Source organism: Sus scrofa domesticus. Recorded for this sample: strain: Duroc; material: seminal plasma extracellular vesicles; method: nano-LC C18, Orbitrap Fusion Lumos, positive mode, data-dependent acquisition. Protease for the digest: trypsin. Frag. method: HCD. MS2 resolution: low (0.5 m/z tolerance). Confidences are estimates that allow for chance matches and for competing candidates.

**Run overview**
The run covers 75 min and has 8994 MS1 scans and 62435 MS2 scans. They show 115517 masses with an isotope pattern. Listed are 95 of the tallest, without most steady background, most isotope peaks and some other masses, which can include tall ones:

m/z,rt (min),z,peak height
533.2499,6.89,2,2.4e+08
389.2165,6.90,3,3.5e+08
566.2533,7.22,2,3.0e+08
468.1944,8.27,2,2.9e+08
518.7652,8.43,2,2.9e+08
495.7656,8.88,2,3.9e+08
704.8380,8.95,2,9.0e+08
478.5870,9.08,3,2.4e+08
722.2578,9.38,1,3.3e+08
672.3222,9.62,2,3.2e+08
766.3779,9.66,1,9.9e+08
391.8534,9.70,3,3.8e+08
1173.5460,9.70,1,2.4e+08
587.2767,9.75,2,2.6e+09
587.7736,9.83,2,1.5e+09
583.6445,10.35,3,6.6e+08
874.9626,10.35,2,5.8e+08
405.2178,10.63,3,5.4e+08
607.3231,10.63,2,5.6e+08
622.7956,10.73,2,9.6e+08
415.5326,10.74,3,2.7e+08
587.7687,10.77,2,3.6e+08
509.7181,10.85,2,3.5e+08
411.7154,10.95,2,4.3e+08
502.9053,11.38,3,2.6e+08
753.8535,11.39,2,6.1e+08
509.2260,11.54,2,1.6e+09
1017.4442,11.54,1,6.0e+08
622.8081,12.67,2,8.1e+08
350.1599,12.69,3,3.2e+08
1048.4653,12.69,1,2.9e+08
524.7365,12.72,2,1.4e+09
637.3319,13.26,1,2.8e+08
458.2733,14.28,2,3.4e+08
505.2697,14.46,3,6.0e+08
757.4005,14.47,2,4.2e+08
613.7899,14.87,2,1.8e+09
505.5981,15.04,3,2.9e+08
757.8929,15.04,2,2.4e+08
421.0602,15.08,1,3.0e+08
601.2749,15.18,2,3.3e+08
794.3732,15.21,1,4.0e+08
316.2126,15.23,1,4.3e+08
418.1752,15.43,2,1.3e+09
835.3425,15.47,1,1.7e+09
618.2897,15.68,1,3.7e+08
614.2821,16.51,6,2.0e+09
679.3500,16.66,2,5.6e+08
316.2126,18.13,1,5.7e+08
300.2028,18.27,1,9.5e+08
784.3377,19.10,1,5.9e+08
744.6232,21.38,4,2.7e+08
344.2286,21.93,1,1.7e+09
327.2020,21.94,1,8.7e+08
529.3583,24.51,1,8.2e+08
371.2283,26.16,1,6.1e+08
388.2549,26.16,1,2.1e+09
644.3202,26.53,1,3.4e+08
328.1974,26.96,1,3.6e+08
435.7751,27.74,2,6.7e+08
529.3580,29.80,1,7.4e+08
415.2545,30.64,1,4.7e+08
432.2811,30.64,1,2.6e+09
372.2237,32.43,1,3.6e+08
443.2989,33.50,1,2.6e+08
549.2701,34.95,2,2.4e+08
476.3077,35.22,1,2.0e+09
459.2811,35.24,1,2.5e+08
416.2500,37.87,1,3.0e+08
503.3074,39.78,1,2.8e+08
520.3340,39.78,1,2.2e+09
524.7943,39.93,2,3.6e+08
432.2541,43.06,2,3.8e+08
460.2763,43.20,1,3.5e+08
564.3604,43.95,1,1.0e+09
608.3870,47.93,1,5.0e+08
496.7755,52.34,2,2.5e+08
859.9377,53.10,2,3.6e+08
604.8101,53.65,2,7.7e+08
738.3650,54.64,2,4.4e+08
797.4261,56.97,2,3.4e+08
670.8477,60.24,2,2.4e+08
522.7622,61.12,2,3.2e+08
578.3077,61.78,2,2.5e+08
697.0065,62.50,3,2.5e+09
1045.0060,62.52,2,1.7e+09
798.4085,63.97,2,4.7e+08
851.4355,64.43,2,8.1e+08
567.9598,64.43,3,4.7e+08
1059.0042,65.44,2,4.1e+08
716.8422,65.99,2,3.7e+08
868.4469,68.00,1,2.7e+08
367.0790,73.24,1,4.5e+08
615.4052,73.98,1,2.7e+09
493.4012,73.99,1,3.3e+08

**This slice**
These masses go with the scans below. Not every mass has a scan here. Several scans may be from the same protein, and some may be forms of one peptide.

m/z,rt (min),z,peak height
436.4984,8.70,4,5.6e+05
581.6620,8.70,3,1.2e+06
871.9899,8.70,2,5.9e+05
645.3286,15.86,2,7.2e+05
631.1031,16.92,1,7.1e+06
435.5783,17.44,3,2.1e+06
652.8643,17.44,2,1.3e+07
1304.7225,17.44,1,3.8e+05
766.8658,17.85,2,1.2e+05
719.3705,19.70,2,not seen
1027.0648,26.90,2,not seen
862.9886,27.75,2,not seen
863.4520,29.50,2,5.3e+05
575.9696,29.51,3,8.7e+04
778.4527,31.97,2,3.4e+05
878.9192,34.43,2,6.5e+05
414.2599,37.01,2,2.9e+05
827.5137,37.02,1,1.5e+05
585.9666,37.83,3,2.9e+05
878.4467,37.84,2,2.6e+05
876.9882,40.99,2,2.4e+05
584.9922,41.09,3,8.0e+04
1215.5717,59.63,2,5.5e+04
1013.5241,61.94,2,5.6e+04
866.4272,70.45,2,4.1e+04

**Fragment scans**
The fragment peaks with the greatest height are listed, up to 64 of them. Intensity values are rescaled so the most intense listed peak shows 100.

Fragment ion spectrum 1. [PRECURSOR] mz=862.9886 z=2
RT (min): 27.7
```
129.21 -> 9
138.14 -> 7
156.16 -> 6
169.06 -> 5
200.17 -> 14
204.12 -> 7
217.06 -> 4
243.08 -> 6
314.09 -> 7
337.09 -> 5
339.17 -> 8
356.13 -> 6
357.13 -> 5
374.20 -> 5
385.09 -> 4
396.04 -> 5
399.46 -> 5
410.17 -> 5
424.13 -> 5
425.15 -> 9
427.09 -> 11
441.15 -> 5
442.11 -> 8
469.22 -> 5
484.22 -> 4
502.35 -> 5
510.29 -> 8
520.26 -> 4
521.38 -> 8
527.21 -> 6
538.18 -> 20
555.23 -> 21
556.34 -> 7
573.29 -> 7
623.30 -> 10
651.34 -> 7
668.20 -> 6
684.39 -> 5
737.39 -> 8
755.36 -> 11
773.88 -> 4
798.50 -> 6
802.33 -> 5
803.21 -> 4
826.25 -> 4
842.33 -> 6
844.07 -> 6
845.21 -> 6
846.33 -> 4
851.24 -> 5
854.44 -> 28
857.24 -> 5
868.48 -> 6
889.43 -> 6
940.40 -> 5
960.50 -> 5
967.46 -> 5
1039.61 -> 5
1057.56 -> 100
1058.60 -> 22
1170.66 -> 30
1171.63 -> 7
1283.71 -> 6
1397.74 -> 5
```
Top candidate: GAAQNIIPASTGAAKAVGK [99%]
Source protein: Glyceraldehyde-3-phosphate dehydrogenase (GAPDH, P00355)
Explained peaks:
- 129.21: b2 or y1-H2O
- 200.17: b3
- 204.12: y2
- 356.13: y4-H2O
- 374.20: y4
- 424.13: b5-H2O
- 425.15: b5-NH3
- 442.11: b5
- 484.22: y5-H2O
- 502.35: y5
- 527.21: a6
- 538.18: b6-NH3
- 555.23: b6
- 573.29: y6
- 651.34: b7-NH3
- 668.20: b7
- 684.39: y8-NH3
- 737.39: a8
- 889.43: y10
- 960.50: y11
- 1039.61: y12-H2O
- 1057.56: y12
- 1058.60: y12 iso1
- 1170.66: y13
- 1171.63: y13 iso1
- 1283.71: y14
- 1397.74: y15

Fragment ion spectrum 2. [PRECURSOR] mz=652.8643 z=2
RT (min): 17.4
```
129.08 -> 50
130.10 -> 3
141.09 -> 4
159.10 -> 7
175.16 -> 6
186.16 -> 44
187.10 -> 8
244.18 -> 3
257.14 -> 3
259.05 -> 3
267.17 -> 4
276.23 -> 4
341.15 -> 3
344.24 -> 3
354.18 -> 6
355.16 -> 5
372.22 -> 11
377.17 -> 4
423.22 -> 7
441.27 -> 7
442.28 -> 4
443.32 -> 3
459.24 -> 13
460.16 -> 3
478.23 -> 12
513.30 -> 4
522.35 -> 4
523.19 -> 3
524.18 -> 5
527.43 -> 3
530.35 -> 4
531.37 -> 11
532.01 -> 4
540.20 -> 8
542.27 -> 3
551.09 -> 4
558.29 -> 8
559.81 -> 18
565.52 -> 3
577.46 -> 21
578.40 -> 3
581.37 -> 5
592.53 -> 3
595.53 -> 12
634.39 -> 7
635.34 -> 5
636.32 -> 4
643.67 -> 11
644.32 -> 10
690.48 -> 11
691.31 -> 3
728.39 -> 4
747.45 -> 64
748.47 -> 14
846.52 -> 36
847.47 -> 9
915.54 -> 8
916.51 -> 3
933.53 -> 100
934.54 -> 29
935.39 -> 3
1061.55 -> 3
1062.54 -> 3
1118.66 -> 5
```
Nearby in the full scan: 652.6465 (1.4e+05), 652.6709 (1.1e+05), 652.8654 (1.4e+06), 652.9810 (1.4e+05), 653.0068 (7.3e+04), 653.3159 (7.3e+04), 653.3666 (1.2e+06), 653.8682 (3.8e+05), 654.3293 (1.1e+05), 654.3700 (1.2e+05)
Top candidate: DAGKSVGIVTTTR [99%]
Source protein: Alkaline phosphatase (ALPL, A0A8D1WF37)
Explained peaks:
- 159.10: a2
- 175.16: y1
- 187.10: b2
- 244.18: b3
- 276.23: y2
- 344.24: a4
- 354.18: b4-H2O
- 372.22: b4
- 377.17: y3
- 441.27: b5-H2O
- 459.24: b5
- 460.16: b5 iso1
- 478.23: y4
- 530.35: a6
- 531.37: y10^2
- 540.20: b6-H2O
- 558.29: b6
- 559.81: y11^2
- 577.46: y5
- 578.40: y5 iso1
- 595.53: y12^2
- 643.67: precursor-H2O^2
- 690.48: y6
- 691.31: y6 iso1
- 728.39: b8
- 747.45: y7
- 748.47: y7 iso1
- 846.52: y8
- 847.47: y8 iso1
- 915.54: y9-H2O
- 933.53: y9
- 934.54: y9 iso1
- 1118.66: y11

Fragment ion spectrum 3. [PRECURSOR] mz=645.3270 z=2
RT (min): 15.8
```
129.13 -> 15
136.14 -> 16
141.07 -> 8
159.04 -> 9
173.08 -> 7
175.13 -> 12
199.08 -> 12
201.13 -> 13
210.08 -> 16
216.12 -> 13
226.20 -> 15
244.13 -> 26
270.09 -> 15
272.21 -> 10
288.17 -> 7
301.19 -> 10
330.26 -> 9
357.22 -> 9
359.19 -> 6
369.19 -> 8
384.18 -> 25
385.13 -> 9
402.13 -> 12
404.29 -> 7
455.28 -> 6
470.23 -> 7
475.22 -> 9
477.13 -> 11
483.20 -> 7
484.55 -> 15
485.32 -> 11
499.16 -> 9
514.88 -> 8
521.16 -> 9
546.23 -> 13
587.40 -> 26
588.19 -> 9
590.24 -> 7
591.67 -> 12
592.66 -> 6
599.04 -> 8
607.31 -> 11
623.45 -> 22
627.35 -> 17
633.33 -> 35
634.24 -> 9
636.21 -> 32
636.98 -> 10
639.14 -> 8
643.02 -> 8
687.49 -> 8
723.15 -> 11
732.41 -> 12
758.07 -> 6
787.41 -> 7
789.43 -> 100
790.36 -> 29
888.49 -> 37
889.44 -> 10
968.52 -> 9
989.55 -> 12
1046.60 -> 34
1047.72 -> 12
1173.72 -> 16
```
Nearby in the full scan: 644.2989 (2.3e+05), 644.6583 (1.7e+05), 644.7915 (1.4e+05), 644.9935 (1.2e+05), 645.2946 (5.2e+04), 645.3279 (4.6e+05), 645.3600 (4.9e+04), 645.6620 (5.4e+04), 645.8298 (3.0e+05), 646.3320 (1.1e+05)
Top candidate: NEGTVGVSAATQR [99%]
Source protein: Alkaline phosphatase (ALPL, A0A8D1WF37)
Explained peaks:
- 175.13: y1
- 216.12: a2
- 244.13: b2
- 301.19: b3
- 384.18: b4-H2O
- 402.13: b4
- 404.29: y3
- 475.22: y4
- 483.20: b5-H2O
- 514.88: y11-H2O^2
- 546.23: y5
- 633.33: y6
- 634.24: y6 iso1
- 636.21: precursor-H2O^2
- 732.41: y7
- 787.41: a9
- 789.43: y8
- 790.36: y8 iso1
- 888.49: y9
- 889.44: y9 iso1
- 989.55: y10
- 1046.60: y11
- 1047.72: y11 iso1

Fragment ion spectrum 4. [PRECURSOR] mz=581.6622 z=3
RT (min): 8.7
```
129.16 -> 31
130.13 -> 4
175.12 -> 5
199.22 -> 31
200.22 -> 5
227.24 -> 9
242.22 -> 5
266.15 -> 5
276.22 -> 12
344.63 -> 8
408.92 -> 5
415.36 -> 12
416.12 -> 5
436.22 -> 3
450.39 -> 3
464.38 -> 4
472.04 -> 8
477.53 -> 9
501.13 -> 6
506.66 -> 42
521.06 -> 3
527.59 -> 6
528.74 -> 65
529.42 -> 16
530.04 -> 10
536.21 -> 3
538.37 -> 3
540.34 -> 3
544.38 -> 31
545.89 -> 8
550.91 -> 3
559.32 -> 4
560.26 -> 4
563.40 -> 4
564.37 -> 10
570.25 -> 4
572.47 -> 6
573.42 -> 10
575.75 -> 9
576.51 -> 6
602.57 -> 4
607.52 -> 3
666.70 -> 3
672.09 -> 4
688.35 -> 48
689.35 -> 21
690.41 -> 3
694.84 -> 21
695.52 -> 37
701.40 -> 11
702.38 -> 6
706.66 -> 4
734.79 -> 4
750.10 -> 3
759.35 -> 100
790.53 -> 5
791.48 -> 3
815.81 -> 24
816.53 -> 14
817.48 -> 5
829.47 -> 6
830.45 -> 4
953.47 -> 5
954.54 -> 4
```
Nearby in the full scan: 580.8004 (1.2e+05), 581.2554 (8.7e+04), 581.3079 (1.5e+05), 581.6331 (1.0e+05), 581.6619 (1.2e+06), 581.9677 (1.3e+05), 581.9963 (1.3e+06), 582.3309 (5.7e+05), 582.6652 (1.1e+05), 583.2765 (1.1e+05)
Top candidate: ILKGQLHHKPGEETR [99%]
Source protein: Alkaline phosphatase (ALPL, A0A8D1WF37)
Explained peaks:
- 175.12: y1
- 199.22: a2
- 227.24: b2
- 276.22: y2
- 344.63: y6^2
- 408.92: y7^2
- 464.38: b8^2
- 477.53: y8^2
- 506.66: y13^3
- 528.74: b9^2
- 540.34: b5
- 544.38: y14^3
- 545.89: y9^2
- 573.42: y5-H2O
- 575.75: precursor-H2O^3
- 602.57: y10^2
- 688.35: y6
- 689.35: y6 iso1
- 694.84: y12^2
- 759.35: y13^2
- 790.53: b7
- 791.48: b7 iso1
- 815.81: y14^2
- 816.53: y7
- 817.48: y7 iso1
- 953.47: y8
- 954.54: y8 iso1

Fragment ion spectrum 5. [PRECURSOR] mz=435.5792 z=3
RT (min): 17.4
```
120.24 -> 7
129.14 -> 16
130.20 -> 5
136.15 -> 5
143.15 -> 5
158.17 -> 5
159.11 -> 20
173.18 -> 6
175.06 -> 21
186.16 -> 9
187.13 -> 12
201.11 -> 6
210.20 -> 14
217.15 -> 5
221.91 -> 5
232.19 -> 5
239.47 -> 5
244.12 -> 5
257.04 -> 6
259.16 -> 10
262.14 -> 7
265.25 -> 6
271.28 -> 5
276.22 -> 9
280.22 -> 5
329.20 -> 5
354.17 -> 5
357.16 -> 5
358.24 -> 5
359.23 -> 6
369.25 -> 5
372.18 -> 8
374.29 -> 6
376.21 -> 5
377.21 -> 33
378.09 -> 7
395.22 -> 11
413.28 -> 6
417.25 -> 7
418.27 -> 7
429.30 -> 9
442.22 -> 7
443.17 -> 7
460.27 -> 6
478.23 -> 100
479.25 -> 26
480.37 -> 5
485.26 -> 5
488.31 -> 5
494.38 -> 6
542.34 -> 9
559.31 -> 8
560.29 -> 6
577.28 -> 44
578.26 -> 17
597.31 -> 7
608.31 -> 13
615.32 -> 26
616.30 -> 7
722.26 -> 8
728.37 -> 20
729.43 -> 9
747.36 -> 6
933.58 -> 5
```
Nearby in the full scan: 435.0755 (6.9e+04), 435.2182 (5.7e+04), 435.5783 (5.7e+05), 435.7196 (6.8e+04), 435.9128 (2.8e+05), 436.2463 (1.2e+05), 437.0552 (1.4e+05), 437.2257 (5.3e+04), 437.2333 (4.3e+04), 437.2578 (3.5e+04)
The same neutral mass as scan 2, in a different charge state and at about the same time. The peaks in common include that scan's b8, y1, y2, y3, y4, y5, y7 and y9.
Top candidate: DAGKSVGIVTTTR [99%]
Source protein: Alkaline phosphatase (ALPL, A0A8D1WF37)
Explained peaks:
- 159.11: a2
- 175.06: y1
- 187.13: b2
- 244.12: b3
- 259.16: y2-NH3
- 276.22: y2
- 354.17: b4-H2O
- 359.23: y3-H2O
- 372.18: b4
- 374.29: y7^2
- 377.21: y3
- 378.09: y3 iso1
- 442.22: b5-NH3
- 460.27: y4-H2O
- 478.23: y4
- 479.25: y4 iso1
- 559.31: y5-H2O
- 577.28: y5
- 578.26: y5 iso1
- 597.31: b7-H2O
- 615.32: b7
- 616.30: b7 iso1
- 728.37: b8
- 729.43: b8 iso1
- 747.36: y7
- 933.58: y9

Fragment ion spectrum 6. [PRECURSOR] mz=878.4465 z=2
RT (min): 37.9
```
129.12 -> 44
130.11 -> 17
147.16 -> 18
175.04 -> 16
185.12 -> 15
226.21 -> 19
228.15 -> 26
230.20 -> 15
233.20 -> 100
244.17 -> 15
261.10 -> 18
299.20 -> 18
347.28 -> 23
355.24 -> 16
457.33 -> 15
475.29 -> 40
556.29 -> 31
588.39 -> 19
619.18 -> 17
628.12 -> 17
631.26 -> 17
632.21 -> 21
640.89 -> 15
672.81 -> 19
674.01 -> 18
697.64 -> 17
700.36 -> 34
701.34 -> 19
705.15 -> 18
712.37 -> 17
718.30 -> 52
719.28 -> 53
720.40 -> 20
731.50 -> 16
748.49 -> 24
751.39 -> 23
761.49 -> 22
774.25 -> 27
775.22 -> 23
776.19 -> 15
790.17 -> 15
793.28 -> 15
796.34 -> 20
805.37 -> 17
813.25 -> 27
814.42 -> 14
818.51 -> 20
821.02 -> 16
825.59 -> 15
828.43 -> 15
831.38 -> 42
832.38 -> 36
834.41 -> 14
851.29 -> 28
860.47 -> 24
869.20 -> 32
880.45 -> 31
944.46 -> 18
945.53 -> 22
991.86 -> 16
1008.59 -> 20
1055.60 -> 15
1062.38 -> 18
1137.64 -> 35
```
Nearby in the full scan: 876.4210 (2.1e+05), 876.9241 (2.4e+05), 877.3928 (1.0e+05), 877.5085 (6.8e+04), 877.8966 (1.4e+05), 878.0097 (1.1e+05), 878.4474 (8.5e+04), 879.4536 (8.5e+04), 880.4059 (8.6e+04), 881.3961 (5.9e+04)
Top candidate: FIDNEEQEYIKTVK [99%]
Source protein: Annexin A1 (ANXA1, P19619)
Explained peaks:
- 129.12: y1-H2O
- 147.16: y1
- 228.15: y2-H2O
- 233.20: a2
- 261.10: b2
- 347.28: y3
- 457.33: y4-H2O
- 475.29: y4
- 588.39: y5
- 619.18: b5
- 748.49: b6 or y12^2
- 751.39: y6
- 869.20: precursor-H2O^2
- 880.45: y7
- 1008.59: y8
- 1137.64: y9

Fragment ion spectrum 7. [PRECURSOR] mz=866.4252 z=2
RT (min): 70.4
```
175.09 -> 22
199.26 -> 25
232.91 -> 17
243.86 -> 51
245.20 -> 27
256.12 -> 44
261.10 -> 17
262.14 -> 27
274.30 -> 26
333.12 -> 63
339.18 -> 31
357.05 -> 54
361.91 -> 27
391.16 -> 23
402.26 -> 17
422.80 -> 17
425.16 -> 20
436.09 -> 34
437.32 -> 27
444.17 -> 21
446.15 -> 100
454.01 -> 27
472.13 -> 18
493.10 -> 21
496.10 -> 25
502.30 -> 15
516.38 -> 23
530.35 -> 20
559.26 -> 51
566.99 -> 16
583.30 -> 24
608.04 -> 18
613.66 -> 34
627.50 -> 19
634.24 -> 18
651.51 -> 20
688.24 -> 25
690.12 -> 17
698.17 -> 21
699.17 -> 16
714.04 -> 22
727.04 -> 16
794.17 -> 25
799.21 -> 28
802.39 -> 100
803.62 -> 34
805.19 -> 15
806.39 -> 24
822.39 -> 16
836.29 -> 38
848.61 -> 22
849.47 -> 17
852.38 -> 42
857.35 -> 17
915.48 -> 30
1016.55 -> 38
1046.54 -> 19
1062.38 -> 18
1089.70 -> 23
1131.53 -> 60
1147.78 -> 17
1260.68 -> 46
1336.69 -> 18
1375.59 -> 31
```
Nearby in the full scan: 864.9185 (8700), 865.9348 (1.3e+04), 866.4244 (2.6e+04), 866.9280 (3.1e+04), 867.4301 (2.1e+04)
Top candidate: (fo)-GLGTDEDTLNEILASR [85%] / something else [15%]
Source protein: Annexin A1 (ANXA1, P19619)
Explained peaks:
- 175.09: y1
- 256.12: b3
- 262.14: y2
- 333.12: y3
- 339.18: b4-H2O
- 357.05: b4
- 444.17: a5
- 446.15: y4
- 472.13: b5
- 559.26: y5
- 698.17: b7-H2O
- 799.21: b8-H2O
- 802.39: y7
- 857.35: precursor-H2O^2
- 915.48: y8
- 1016.55: y9
- 1131.53: y10
- 1260.68: y11
- 1375.59: y12

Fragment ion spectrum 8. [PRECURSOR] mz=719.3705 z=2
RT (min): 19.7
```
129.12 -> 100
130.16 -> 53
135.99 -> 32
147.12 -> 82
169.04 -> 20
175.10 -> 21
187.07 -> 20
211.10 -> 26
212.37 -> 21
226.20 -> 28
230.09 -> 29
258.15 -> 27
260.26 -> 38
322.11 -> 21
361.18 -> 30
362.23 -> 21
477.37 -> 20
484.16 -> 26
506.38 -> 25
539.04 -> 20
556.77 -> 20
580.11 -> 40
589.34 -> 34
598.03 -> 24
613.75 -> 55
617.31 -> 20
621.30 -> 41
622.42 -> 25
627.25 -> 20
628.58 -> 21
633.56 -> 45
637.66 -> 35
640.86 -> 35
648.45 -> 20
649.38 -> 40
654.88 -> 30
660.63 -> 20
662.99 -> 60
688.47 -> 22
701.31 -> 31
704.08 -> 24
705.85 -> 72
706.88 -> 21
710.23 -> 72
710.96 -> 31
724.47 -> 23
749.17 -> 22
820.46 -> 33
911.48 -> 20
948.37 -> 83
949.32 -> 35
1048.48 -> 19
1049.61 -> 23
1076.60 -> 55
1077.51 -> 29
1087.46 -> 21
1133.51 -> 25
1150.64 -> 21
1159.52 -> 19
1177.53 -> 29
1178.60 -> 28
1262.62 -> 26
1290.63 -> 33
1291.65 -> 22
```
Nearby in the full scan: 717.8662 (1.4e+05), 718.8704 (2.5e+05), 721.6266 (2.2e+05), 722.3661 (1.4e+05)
Top candidate: YWRDQAQQTLK isolated at M+1 [99%]
Source protein: Alkaline phosphatase (ALPL, A0A8D1WF37)
Explained peaks:
- 129.12: y1-H2O
- 147.12: y1
- 260.26: y2
- 322.11: a2
- 361.18: y3
- 506.38: b3
- 539.04: b8^2
- 589.34: b9^2
- 617.31: y5
- 621.30: b4
- 637.66: y10^2
- 688.47: y6
- 710.23: precursor-H2O^2
- 749.17: b5
- 820.46: b6
- 948.37: b7
- 949.32: b7 iso1
- 1048.48: a8
- 1076.60: b8
- 1077.51: b8 iso1
- 1087.46: y9
- 1159.52: b9-H2O
- 1177.53: b9
- 1262.62: a10
- 1290.63: b10
- 1291.65: b10 iso1

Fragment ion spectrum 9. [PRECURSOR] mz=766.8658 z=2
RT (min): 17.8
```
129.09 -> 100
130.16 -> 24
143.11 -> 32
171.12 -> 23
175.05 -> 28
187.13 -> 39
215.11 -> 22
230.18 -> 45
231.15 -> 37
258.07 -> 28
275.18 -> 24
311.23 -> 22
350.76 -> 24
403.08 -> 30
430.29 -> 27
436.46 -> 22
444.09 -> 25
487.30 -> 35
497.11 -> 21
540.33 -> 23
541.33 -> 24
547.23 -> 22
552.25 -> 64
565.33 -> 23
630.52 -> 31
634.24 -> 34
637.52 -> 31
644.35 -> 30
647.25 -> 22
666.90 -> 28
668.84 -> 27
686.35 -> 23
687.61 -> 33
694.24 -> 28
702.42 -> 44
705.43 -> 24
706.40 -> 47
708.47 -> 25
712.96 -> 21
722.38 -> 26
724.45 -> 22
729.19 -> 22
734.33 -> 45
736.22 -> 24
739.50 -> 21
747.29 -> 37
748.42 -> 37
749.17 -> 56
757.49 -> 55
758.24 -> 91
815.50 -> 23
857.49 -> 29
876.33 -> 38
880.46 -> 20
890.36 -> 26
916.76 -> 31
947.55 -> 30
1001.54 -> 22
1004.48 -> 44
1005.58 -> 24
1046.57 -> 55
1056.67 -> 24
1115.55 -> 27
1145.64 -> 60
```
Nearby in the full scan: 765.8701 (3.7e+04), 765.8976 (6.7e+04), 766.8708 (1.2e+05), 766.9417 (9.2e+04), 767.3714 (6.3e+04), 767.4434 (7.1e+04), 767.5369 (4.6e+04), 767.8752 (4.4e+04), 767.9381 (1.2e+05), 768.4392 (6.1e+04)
Top candidate: AVTEQGAELSNEER [99%]
Source protein: Tyrosine 3-monooxygenase/tryptophan 5-monooxygenase activation protein theta (YWHAQ, A0A5G2QM17)
Explained peaks:
- 143.11: a2
- 171.12: b2
- 175.05: y1
- 547.23: y4
- 634.24: y5
- 747.29: y6
- 758.24: precursor-H2O^2
- 876.33: y7
- 947.55: y8
- 1004.48: y9
- 1005.58: y9 iso1
- 1115.55: y10-NH3

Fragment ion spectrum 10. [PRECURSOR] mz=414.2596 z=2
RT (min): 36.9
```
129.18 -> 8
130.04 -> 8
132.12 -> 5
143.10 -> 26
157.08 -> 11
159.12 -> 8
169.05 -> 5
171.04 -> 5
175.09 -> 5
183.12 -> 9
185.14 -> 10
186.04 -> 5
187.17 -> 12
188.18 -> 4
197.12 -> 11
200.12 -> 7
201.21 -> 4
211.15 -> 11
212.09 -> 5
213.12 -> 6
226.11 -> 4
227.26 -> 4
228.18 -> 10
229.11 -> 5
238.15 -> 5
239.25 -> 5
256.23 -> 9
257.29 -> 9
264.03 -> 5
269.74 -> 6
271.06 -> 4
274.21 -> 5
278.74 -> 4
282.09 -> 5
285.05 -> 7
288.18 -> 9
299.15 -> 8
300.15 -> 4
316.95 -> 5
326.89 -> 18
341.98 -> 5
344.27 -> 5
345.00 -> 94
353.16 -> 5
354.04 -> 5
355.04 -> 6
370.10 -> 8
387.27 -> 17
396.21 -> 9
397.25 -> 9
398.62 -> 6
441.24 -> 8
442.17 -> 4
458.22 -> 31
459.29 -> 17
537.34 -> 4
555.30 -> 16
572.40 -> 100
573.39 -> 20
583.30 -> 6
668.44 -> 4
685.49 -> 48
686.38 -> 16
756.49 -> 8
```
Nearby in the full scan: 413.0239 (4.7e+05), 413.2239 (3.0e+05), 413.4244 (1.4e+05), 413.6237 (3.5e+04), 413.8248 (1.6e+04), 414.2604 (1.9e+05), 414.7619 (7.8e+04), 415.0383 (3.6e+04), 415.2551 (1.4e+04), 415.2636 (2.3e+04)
Top candidate: AALGGGLIR [85%] / something else [15%]
Source protein: Polycystin family receptor for egg jelly (A0A8D0Z542)
Explained peaks:
- 143.10: b2
- 157.08: y1-H2O
- 175.09: y1
- 228.18: a3
- 238.15: b3-H2O
- 256.23: b3
- 288.18: y2
- 370.10: b5
- 458.22: y4
- 555.30: y6-NH3
- 572.40: y6
- 573.39: y6 iso1
- 668.44: y7-NH3
- 685.49: y7
- 686.38: y7 iso1
- 756.49: y8

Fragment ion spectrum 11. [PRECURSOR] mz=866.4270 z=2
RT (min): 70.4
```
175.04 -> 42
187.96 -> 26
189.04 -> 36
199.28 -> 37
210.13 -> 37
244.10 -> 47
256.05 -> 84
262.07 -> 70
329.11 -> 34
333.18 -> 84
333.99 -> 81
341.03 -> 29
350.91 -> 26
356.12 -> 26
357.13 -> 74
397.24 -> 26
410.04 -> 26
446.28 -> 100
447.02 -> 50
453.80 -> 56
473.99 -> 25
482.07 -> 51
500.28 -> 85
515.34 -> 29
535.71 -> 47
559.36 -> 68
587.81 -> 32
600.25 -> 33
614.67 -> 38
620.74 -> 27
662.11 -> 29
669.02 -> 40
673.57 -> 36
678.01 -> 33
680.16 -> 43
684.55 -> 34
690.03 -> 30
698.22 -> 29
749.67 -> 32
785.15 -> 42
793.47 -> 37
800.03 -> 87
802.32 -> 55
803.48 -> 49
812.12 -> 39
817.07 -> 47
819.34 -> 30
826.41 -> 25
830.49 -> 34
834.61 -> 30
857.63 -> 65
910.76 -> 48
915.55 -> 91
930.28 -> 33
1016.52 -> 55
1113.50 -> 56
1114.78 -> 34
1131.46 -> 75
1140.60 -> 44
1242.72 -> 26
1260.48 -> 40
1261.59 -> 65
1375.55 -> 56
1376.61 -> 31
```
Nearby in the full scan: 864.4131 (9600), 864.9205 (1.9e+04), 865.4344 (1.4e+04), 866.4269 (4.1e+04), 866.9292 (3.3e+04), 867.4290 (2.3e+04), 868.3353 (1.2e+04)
The same precursor as scan 7 and at about the same time. Recurring here: scan 7's y4, y5, y7, y8, y9, y10, y11 and y12.
Top candidate: (fo)-GLGTDEDTLNEILASR [85%] / something else [15%]
Source protein: Annexin A1 (ANXA1, P19619)
Explained peaks:
- 175.04: y1
- 256.05: b3
- 262.07: y2
- 333.18: y3
- 357.13: b4
- 446.28: y4
- 559.36: y5
- 698.22: b7-H2O
- 802.32: y7
- 817.07: b8
- 857.63: precursor-H2O^2
- 915.55: y8
- 930.28: b9
- 1016.52: y9
- 1131.46: y10
- 1260.48: y11
- 1375.55: y12
- 1376.61: y12 iso1

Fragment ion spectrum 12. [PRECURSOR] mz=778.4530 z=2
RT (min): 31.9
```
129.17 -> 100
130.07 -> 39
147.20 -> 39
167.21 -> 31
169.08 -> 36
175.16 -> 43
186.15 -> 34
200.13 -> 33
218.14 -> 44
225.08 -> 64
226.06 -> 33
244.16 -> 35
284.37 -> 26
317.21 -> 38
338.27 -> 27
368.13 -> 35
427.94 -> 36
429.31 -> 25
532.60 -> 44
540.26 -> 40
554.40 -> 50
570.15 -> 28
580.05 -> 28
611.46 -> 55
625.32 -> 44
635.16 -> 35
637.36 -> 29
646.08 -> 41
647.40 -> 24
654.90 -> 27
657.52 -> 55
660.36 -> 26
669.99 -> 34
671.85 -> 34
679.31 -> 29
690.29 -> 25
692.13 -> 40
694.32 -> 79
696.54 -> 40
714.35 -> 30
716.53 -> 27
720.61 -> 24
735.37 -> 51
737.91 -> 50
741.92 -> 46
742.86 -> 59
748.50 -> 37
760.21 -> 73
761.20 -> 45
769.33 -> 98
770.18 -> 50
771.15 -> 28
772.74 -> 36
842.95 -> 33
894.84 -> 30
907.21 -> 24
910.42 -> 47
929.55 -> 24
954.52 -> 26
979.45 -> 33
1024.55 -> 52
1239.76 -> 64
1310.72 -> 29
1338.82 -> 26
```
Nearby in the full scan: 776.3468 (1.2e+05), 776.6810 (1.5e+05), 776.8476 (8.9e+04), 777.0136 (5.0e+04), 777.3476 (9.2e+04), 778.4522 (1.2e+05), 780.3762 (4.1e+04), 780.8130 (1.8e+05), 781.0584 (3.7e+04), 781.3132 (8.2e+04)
Top candidate: NALRLQTLNTNVAK [90%]
Source protein: Alkaline phosphatase (ALPL, A0A8D1WF37)
Explained peaks:
- 129.17: y1-H2O
- 147.20: y1
- 169.08: b2-NH3
- 186.15: b2
- 200.13: y2-H2O
- 218.14: y2
- 317.21: y3
- 679.31: b6-NH3
- 696.54: b6
- 769.33: precursor-H2O^2
- 910.42: b8
- 1024.55: b9
- 1239.76: b11
- 1310.72: a12
- 1338.82: b12

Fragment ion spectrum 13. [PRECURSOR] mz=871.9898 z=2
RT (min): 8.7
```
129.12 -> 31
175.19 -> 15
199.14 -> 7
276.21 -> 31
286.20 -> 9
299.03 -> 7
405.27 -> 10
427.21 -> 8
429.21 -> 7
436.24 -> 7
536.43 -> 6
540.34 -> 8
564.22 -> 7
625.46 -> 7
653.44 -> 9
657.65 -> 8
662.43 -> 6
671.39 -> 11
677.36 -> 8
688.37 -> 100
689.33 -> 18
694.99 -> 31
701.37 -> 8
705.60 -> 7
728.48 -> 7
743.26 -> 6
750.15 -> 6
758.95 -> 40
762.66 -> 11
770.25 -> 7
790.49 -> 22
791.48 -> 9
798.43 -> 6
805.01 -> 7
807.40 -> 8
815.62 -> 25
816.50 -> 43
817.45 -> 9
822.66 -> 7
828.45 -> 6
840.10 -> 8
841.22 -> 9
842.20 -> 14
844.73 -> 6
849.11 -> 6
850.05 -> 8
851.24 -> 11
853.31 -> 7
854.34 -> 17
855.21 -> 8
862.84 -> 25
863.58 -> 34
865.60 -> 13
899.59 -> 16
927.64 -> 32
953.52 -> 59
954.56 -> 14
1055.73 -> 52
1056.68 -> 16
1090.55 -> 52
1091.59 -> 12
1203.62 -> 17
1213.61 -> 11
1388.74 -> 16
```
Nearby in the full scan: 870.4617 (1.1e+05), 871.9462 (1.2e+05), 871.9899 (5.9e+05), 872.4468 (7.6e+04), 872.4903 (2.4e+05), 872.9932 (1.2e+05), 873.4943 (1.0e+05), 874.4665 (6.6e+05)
The same neutral mass as scan 4, in a different charge state and at about the same time. Shared peaks include scan 4's y1, y2, y6, y7, y8, y12^2, y13^2 and y14^2.
Top candidate: ILKGQLHHKPGEETR [99%]
Source protein: Alkaline phosphatase (ALPL, A0A8D1WF37)
Explained peaks:
- 175.19: y1
- 199.14: a2
- 276.21: y2
- 405.27: y3
- 540.34: b5
- 625.46: a6
- 653.44: b6
- 671.39: y6-NH3
- 688.37: y6
- 689.33: y6 iso1
- 694.99: y12^2
- 758.95: y13^2
- 790.49: b7
- 791.48: b7 iso1
- 798.43: y7-H2O
- 815.62: y14^2
- 816.50: y7
- 817.45: y7 iso1
- 862.84: precursor-H2O^2
- 899.59: a8
- 927.64: b8
- 953.52: y8
- 954.56: y8 iso1
- 1055.73: b9
- 1056.68: b9 iso1
- 1090.55: y9
- 1091.59: y9 iso1
- 1203.62: y10
- 1388.74: y12

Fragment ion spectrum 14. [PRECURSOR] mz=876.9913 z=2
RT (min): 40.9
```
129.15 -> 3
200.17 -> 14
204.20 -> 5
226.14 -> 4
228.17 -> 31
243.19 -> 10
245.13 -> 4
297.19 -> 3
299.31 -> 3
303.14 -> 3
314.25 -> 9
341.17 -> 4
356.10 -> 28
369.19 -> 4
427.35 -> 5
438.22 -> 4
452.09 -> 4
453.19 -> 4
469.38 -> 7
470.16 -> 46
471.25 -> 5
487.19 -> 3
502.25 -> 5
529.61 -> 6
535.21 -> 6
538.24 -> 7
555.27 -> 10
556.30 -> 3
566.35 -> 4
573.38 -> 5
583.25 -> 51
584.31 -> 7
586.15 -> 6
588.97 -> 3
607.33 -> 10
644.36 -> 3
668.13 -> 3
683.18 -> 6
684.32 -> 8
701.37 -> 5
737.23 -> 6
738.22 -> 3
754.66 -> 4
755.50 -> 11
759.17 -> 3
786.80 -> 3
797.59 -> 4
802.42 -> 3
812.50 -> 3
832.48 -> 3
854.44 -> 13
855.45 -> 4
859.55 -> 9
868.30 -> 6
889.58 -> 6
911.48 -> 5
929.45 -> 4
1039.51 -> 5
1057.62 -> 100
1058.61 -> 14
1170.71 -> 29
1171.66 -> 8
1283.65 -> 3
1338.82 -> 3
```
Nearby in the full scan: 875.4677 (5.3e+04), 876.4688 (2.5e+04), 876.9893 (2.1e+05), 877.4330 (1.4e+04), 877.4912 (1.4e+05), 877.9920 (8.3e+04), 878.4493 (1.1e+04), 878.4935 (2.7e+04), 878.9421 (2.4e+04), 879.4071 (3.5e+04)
Against scan 1, the neutral mass is about 28.01 Da heavier. Recurring here: scan 1's y2, y5, y6, y10, y12, y13 and y14. Shifted by that mass: that scan's b3 to 228.17, b5 to 470.16, b6 to 583.25.
Top candidate: (fo)-GAAQNIIPASTGAAKAVGK [90%]
Source protein: Glyceraldehyde-3-phosphate dehydrogenase (GAPDH, P00355)
Explained peaks:
- 200.17: a3
- 204.20: y2
- 228.17: b3
- 303.14: y3
- 356.10: b4
- 452.09: b5-H2O
- 470.16: b5
- 471.25: b5 iso1
- 502.25: y5
- 555.27: a6 or y6-H2O
- 566.35: b6-NH3
- 573.38: y6
- 583.25: b6
- 584.31: b6 iso1
- 644.36: y7
- 684.32: y8-NH3
- 701.37: y8
- 802.42: y9
- 889.58: y10
- 1039.51: y12-H2O
- 1057.62: y12
- 1058.61: y12 iso1
- 1170.71: y13
- 1171.66: y13 iso1
- 1283.65: y14

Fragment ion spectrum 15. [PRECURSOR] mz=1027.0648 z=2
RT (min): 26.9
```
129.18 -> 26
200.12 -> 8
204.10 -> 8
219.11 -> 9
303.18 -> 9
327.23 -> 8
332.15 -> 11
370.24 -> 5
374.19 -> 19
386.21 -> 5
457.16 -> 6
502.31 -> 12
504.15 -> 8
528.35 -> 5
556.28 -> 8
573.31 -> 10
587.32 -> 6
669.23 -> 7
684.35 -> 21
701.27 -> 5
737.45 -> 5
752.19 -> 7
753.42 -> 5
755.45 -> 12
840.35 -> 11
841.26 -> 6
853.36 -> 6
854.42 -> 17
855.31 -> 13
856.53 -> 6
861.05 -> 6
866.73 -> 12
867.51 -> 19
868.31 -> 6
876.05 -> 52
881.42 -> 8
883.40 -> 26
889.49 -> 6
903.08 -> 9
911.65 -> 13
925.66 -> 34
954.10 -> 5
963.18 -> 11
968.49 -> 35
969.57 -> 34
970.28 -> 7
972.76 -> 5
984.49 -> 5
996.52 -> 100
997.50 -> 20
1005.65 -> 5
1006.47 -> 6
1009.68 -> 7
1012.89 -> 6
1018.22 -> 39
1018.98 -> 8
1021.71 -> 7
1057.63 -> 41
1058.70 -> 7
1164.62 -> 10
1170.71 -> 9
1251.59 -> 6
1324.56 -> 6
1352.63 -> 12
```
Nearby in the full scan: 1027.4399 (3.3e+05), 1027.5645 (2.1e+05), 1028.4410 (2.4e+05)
Relative to scan 1, the neutral mass is about 328.15 Da heavier. Shared peaks include that scan's y2, y4, y5, y6, y10, y12 and y13. Moved by the same mass: that scan's b3 to 528.35 (b6 here), b6 to 883.40 (b9 here), b7 to 996.52 (b10 here).
Top candidate: DGRGAAQNIIPASTGAAKAVGK [99%]
Source protein: Glyceraldehyde-3-phosphate dehydrogenase (GAPDH, P00355)
Explained peaks:
- 204.10: y2
- 303.18: y3
- 374.19: y4
- 386.21: b4
- 457.16: b5
- 502.31: y5
- 528.35: b6
- 556.28: y6-NH3
- 573.31: y6
- 684.35: y8-NH3
- 701.27: y8
- 752.19: b8-H2O
- 840.35: b18^2
- 876.05: b19^2
- 883.40: b9
- 889.49: y10
- 925.66: b20^2
- 968.49: a10
- 996.52: b10
- 997.50: b10 iso1
- 1018.22: precursor-H2O^2
- 1057.63: y12
- 1058.70: y12 iso1
- 1164.62: b12
- 1170.71: y13
- 1251.59: b13
- 1352.63: b14

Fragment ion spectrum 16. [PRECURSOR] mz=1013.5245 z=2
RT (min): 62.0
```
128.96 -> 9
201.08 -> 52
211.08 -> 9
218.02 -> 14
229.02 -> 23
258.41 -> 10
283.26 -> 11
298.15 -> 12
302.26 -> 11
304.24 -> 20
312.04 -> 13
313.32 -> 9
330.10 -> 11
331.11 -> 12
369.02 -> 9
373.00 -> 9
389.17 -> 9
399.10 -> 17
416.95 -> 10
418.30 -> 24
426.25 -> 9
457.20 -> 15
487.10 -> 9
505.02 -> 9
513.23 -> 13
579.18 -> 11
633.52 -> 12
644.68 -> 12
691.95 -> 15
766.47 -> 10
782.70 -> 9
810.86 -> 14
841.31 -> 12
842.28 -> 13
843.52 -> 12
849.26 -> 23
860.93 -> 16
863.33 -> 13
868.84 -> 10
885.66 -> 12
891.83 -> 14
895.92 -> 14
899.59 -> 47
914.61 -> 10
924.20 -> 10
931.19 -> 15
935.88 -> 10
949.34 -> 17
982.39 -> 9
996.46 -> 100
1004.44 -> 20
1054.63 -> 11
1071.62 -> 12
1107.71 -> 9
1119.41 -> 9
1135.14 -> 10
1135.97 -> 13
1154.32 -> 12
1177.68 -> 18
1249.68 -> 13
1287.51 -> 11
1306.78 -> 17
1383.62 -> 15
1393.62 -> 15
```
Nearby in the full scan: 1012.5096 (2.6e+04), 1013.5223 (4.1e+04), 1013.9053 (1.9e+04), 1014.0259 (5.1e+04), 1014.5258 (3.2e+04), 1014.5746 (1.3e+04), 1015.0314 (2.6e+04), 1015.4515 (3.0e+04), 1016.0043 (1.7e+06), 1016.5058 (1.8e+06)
Top candidate: DITSDTSGDYQKALLSLAK [99%]
Source protein: Annexin A1 (ANXA1, P19619)
Explained peaks:
- 128.96: y1-H2O
- 201.08: a2
- 211.08: b2-H2O
- 218.02: y2
- 229.02: b2
- 302.26: a3
- 312.04: b3-H2O
- 330.10: b3
- 331.11: y3
- 389.17: a4
- 399.10: b4-H2O
- 416.95: b4
- 418.30: y4
- 513.23: y5-H2O
- 899.59: y17^2
- 1004.44: precursor-H2O^2
- 1249.68: y11
- 1306.78: y12
- 1393.62: y13

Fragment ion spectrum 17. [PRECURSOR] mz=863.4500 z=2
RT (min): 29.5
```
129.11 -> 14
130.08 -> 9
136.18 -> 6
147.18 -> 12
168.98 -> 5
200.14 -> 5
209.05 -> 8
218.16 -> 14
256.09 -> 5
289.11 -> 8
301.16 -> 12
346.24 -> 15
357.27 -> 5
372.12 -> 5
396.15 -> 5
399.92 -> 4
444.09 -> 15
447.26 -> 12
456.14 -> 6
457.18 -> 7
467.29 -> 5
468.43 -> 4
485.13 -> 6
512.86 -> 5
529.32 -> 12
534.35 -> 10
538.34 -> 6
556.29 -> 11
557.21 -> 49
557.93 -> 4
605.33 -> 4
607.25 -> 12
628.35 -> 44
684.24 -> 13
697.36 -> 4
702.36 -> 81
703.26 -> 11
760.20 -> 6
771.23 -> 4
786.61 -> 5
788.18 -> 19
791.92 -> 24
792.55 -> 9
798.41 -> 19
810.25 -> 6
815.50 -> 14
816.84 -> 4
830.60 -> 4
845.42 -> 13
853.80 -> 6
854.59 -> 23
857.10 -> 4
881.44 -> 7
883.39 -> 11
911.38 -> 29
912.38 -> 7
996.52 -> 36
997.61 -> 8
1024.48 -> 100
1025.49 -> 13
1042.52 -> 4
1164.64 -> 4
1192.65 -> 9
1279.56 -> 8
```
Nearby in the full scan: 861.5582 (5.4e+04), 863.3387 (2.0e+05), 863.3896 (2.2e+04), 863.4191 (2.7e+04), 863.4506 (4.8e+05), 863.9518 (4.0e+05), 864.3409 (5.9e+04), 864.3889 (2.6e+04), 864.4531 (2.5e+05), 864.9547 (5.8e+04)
Top candidate: (fo)-DGRGAAQNIIPASTGAAK [85%] / something else [15%]
Source protein: Glyceraldehyde-3-phosphate dehydrogenase (GAPDH, P00355)
Explained peaks:
- 129.11: y1-H2O
- 147.18: y1
- 200.14: y2-H2O
- 218.16: y2
- 289.11: y3
- 346.24: y4
- 357.27: b3
- 396.15: b4-H2O
- 447.26: y5
- 457.18: a5
- 467.29: b5-H2O
- 485.13: b5
- 534.35: y6
- 538.34: b6-H2O
- 556.29: b6
- 605.33: y7
- 684.24: b7
- 702.36: y8
- 703.26: y8 iso1
- 791.92: y17^2
- 798.41: b8 or y9-NH3
- 815.50: y9
- 854.59: precursor-H2O^2
- 911.38: b9
- 912.38: b9 iso1
- 996.52: a10
- 1024.48: b10
- 1025.49: b10 iso1
- 1042.52: y11
- 1164.64: a12
- 1192.65: b12
- 1279.56: b13

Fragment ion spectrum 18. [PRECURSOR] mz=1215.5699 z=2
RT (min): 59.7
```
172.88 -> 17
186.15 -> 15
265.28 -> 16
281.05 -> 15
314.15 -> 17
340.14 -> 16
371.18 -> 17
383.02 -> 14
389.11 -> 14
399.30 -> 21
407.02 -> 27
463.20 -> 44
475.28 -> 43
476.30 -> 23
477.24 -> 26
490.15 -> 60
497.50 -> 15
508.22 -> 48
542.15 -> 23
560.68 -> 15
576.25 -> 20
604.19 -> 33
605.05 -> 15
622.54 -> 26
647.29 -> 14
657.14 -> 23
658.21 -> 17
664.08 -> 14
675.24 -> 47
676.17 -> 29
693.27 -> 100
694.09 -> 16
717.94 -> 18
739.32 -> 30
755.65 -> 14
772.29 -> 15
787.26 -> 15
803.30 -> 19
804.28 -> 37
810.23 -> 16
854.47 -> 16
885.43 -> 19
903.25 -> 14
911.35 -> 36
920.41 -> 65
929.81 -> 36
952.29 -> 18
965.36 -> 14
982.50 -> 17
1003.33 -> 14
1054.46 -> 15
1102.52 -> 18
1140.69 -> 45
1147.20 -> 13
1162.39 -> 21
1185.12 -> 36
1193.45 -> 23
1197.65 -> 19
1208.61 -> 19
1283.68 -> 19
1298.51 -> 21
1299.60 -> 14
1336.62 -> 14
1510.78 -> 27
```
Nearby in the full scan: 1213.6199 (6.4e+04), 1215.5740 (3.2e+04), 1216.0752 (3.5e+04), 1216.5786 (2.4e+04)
Top candidate: (fo)-TYNTNAQVPDSAGTATAYLC(cam)GVK [85%] / something else [15%]
Source protein: Alkaline phosphatase (ALPL, A0A8D1WF37)
Explained peaks:
- 265.28: a2
- 389.11: b3-H2O
- 407.02: b3
- 463.20: y4
- 490.15: b4-H2O
- 508.22: b4
- 576.25: y5
- 604.19: b5-H2O
- 605.05: b5-H2O iso1
- 675.24: b6-H2O
- 693.27: b6
- 694.09: b6 iso1
- 739.32: y6
- 803.30: b7-H2O
- 804.28: b7-NH3
- 810.23: y7
- 903.25: b8-NH3
- 911.35: y8
- 920.41: b8
- 965.36: y9-NH3
- 982.50: y9
- 1140.69: y11
- 1298.51: y13
- 1299.60: y13 iso1
- 1510.78: y15

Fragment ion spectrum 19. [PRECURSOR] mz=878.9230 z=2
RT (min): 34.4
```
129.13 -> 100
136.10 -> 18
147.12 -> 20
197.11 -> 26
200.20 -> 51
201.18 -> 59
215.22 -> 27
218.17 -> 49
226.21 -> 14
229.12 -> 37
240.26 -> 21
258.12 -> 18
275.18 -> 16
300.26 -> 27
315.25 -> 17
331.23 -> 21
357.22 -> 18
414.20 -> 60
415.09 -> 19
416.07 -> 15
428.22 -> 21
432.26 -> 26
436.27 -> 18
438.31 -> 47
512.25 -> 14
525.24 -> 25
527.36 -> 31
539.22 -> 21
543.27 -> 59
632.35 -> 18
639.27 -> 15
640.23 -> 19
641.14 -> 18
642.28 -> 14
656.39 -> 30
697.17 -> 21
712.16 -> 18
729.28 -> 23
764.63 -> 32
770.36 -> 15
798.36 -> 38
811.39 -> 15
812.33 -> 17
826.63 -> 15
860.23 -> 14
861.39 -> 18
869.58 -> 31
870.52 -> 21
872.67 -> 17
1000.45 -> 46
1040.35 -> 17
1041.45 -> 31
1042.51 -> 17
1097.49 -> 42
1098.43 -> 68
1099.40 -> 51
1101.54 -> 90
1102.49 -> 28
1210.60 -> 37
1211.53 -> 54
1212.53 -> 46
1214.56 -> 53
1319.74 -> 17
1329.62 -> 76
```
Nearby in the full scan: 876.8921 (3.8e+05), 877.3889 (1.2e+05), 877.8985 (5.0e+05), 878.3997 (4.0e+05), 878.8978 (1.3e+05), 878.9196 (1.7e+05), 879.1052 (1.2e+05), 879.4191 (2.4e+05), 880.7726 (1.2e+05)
Top candidate: DLAKDITSDTSGDYQK [99%]
Source protein: Annexin A1 (ANXA1, P19619)
Explained peaks:
- 129.13: y1-H2O
- 136.10: Y immonium
- 147.12: y1
- 201.18: a2
- 229.12: b2
- 258.12: y2-NH3
- 275.18: y2
- 300.26: b3
- 428.22: b4
- 438.31: y3
- 525.24: b5-H2O
- 543.27: b5
- 639.27: b6-NH3
- 656.39: b6
- 798.36: y7
- 1000.45: y9
- 1101.54: y10
- 1102.49: y10 iso1
- 1214.56: y11
- 1319.74: b13
- 1329.62: y12

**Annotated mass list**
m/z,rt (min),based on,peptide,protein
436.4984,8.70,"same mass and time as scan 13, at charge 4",ILKGQLHHKPGEETR,ALPL
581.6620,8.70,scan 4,ILKGQLHHKPGEETR,ALPL
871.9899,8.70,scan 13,ILKGQLHHKPGEETR,ALPL
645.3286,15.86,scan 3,NEGTVGVSAATQR,ALPL
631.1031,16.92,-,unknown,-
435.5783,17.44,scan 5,DAGKSVGIVTTTR,ALPL
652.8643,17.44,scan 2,DAGKSVGIVTTTR,ALPL
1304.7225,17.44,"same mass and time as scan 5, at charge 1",DAGKSVGIVTTTR,ALPL
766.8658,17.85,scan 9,AVTEQGAELSNEER,YWHAQ
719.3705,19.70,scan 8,YWRDQAQQTLK isolated at M+1,ALPL
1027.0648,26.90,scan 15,DGRGAAQNIIPASTGAAKAVGK,GAPDH
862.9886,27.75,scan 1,GAAQNIIPASTGAAKAVGK,GAPDH
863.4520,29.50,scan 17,(fo)-DGRGAAQNIIPASTGAAK,GAPDH
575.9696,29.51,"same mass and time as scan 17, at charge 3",(fo)-DGRGAAQNIIPASTGAAK,GAPDH
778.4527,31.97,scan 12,NALRLQTLNTNVAK,ALPL
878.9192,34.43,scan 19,DLAKDITSDTSGDYQK,ANXA1
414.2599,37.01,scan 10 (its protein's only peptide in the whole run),AALGGGLIR,Polycystin family receptor for egg jelly (A0A8D0Z542) (rests on one peptide)
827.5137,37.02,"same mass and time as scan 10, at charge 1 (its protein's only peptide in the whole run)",AALGGGLIR,Polycystin family receptor for egg jelly (A0A8D0Z542) (rests on one peptide)
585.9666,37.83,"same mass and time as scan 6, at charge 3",FIDNEEQEYIKTVK,ANXA1
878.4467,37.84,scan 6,FIDNEEQEYIKTVK,ANXA1
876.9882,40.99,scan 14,(fo)-GAAQNIIPASTGAAKAVGK,GAPDH
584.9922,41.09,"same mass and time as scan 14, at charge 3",(fo)-GAAQNIIPASTGAAKAVGK,GAPDH
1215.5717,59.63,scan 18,(fo)-TYNTNAQVPDSAGTATAYLC(cam)GVK,ALPL
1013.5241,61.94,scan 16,DITSDTSGDYQKALLSLAK,ANXA1
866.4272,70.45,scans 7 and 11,(fo)-GLGTDEDTLNEILASR,ANXA1

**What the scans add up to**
- Scans 1, 14, 15 and 17: 3 peptides of Glyceraldehyde-3-phosphate dehydrogenase (GAPDH, P00355). These scans cover residues 196-217 of its 333 residues.
- Scans 2, 3, 4, 5, 8, 12, 13 and 18: 6 peptides of Alkaline phosphatase (ALPL, A0A8D1WF37). These scans cover residues 339-363, 383-397, 411-433, 435-447 and 467-479 of its 835 residues.
- Scans 6, 7, 11, 16 and 19: 4 peptides of Annexin A1 (ANXA1, P19619). These scans cover residues 13-26, 129-144 and 163-185 of its 346 residues.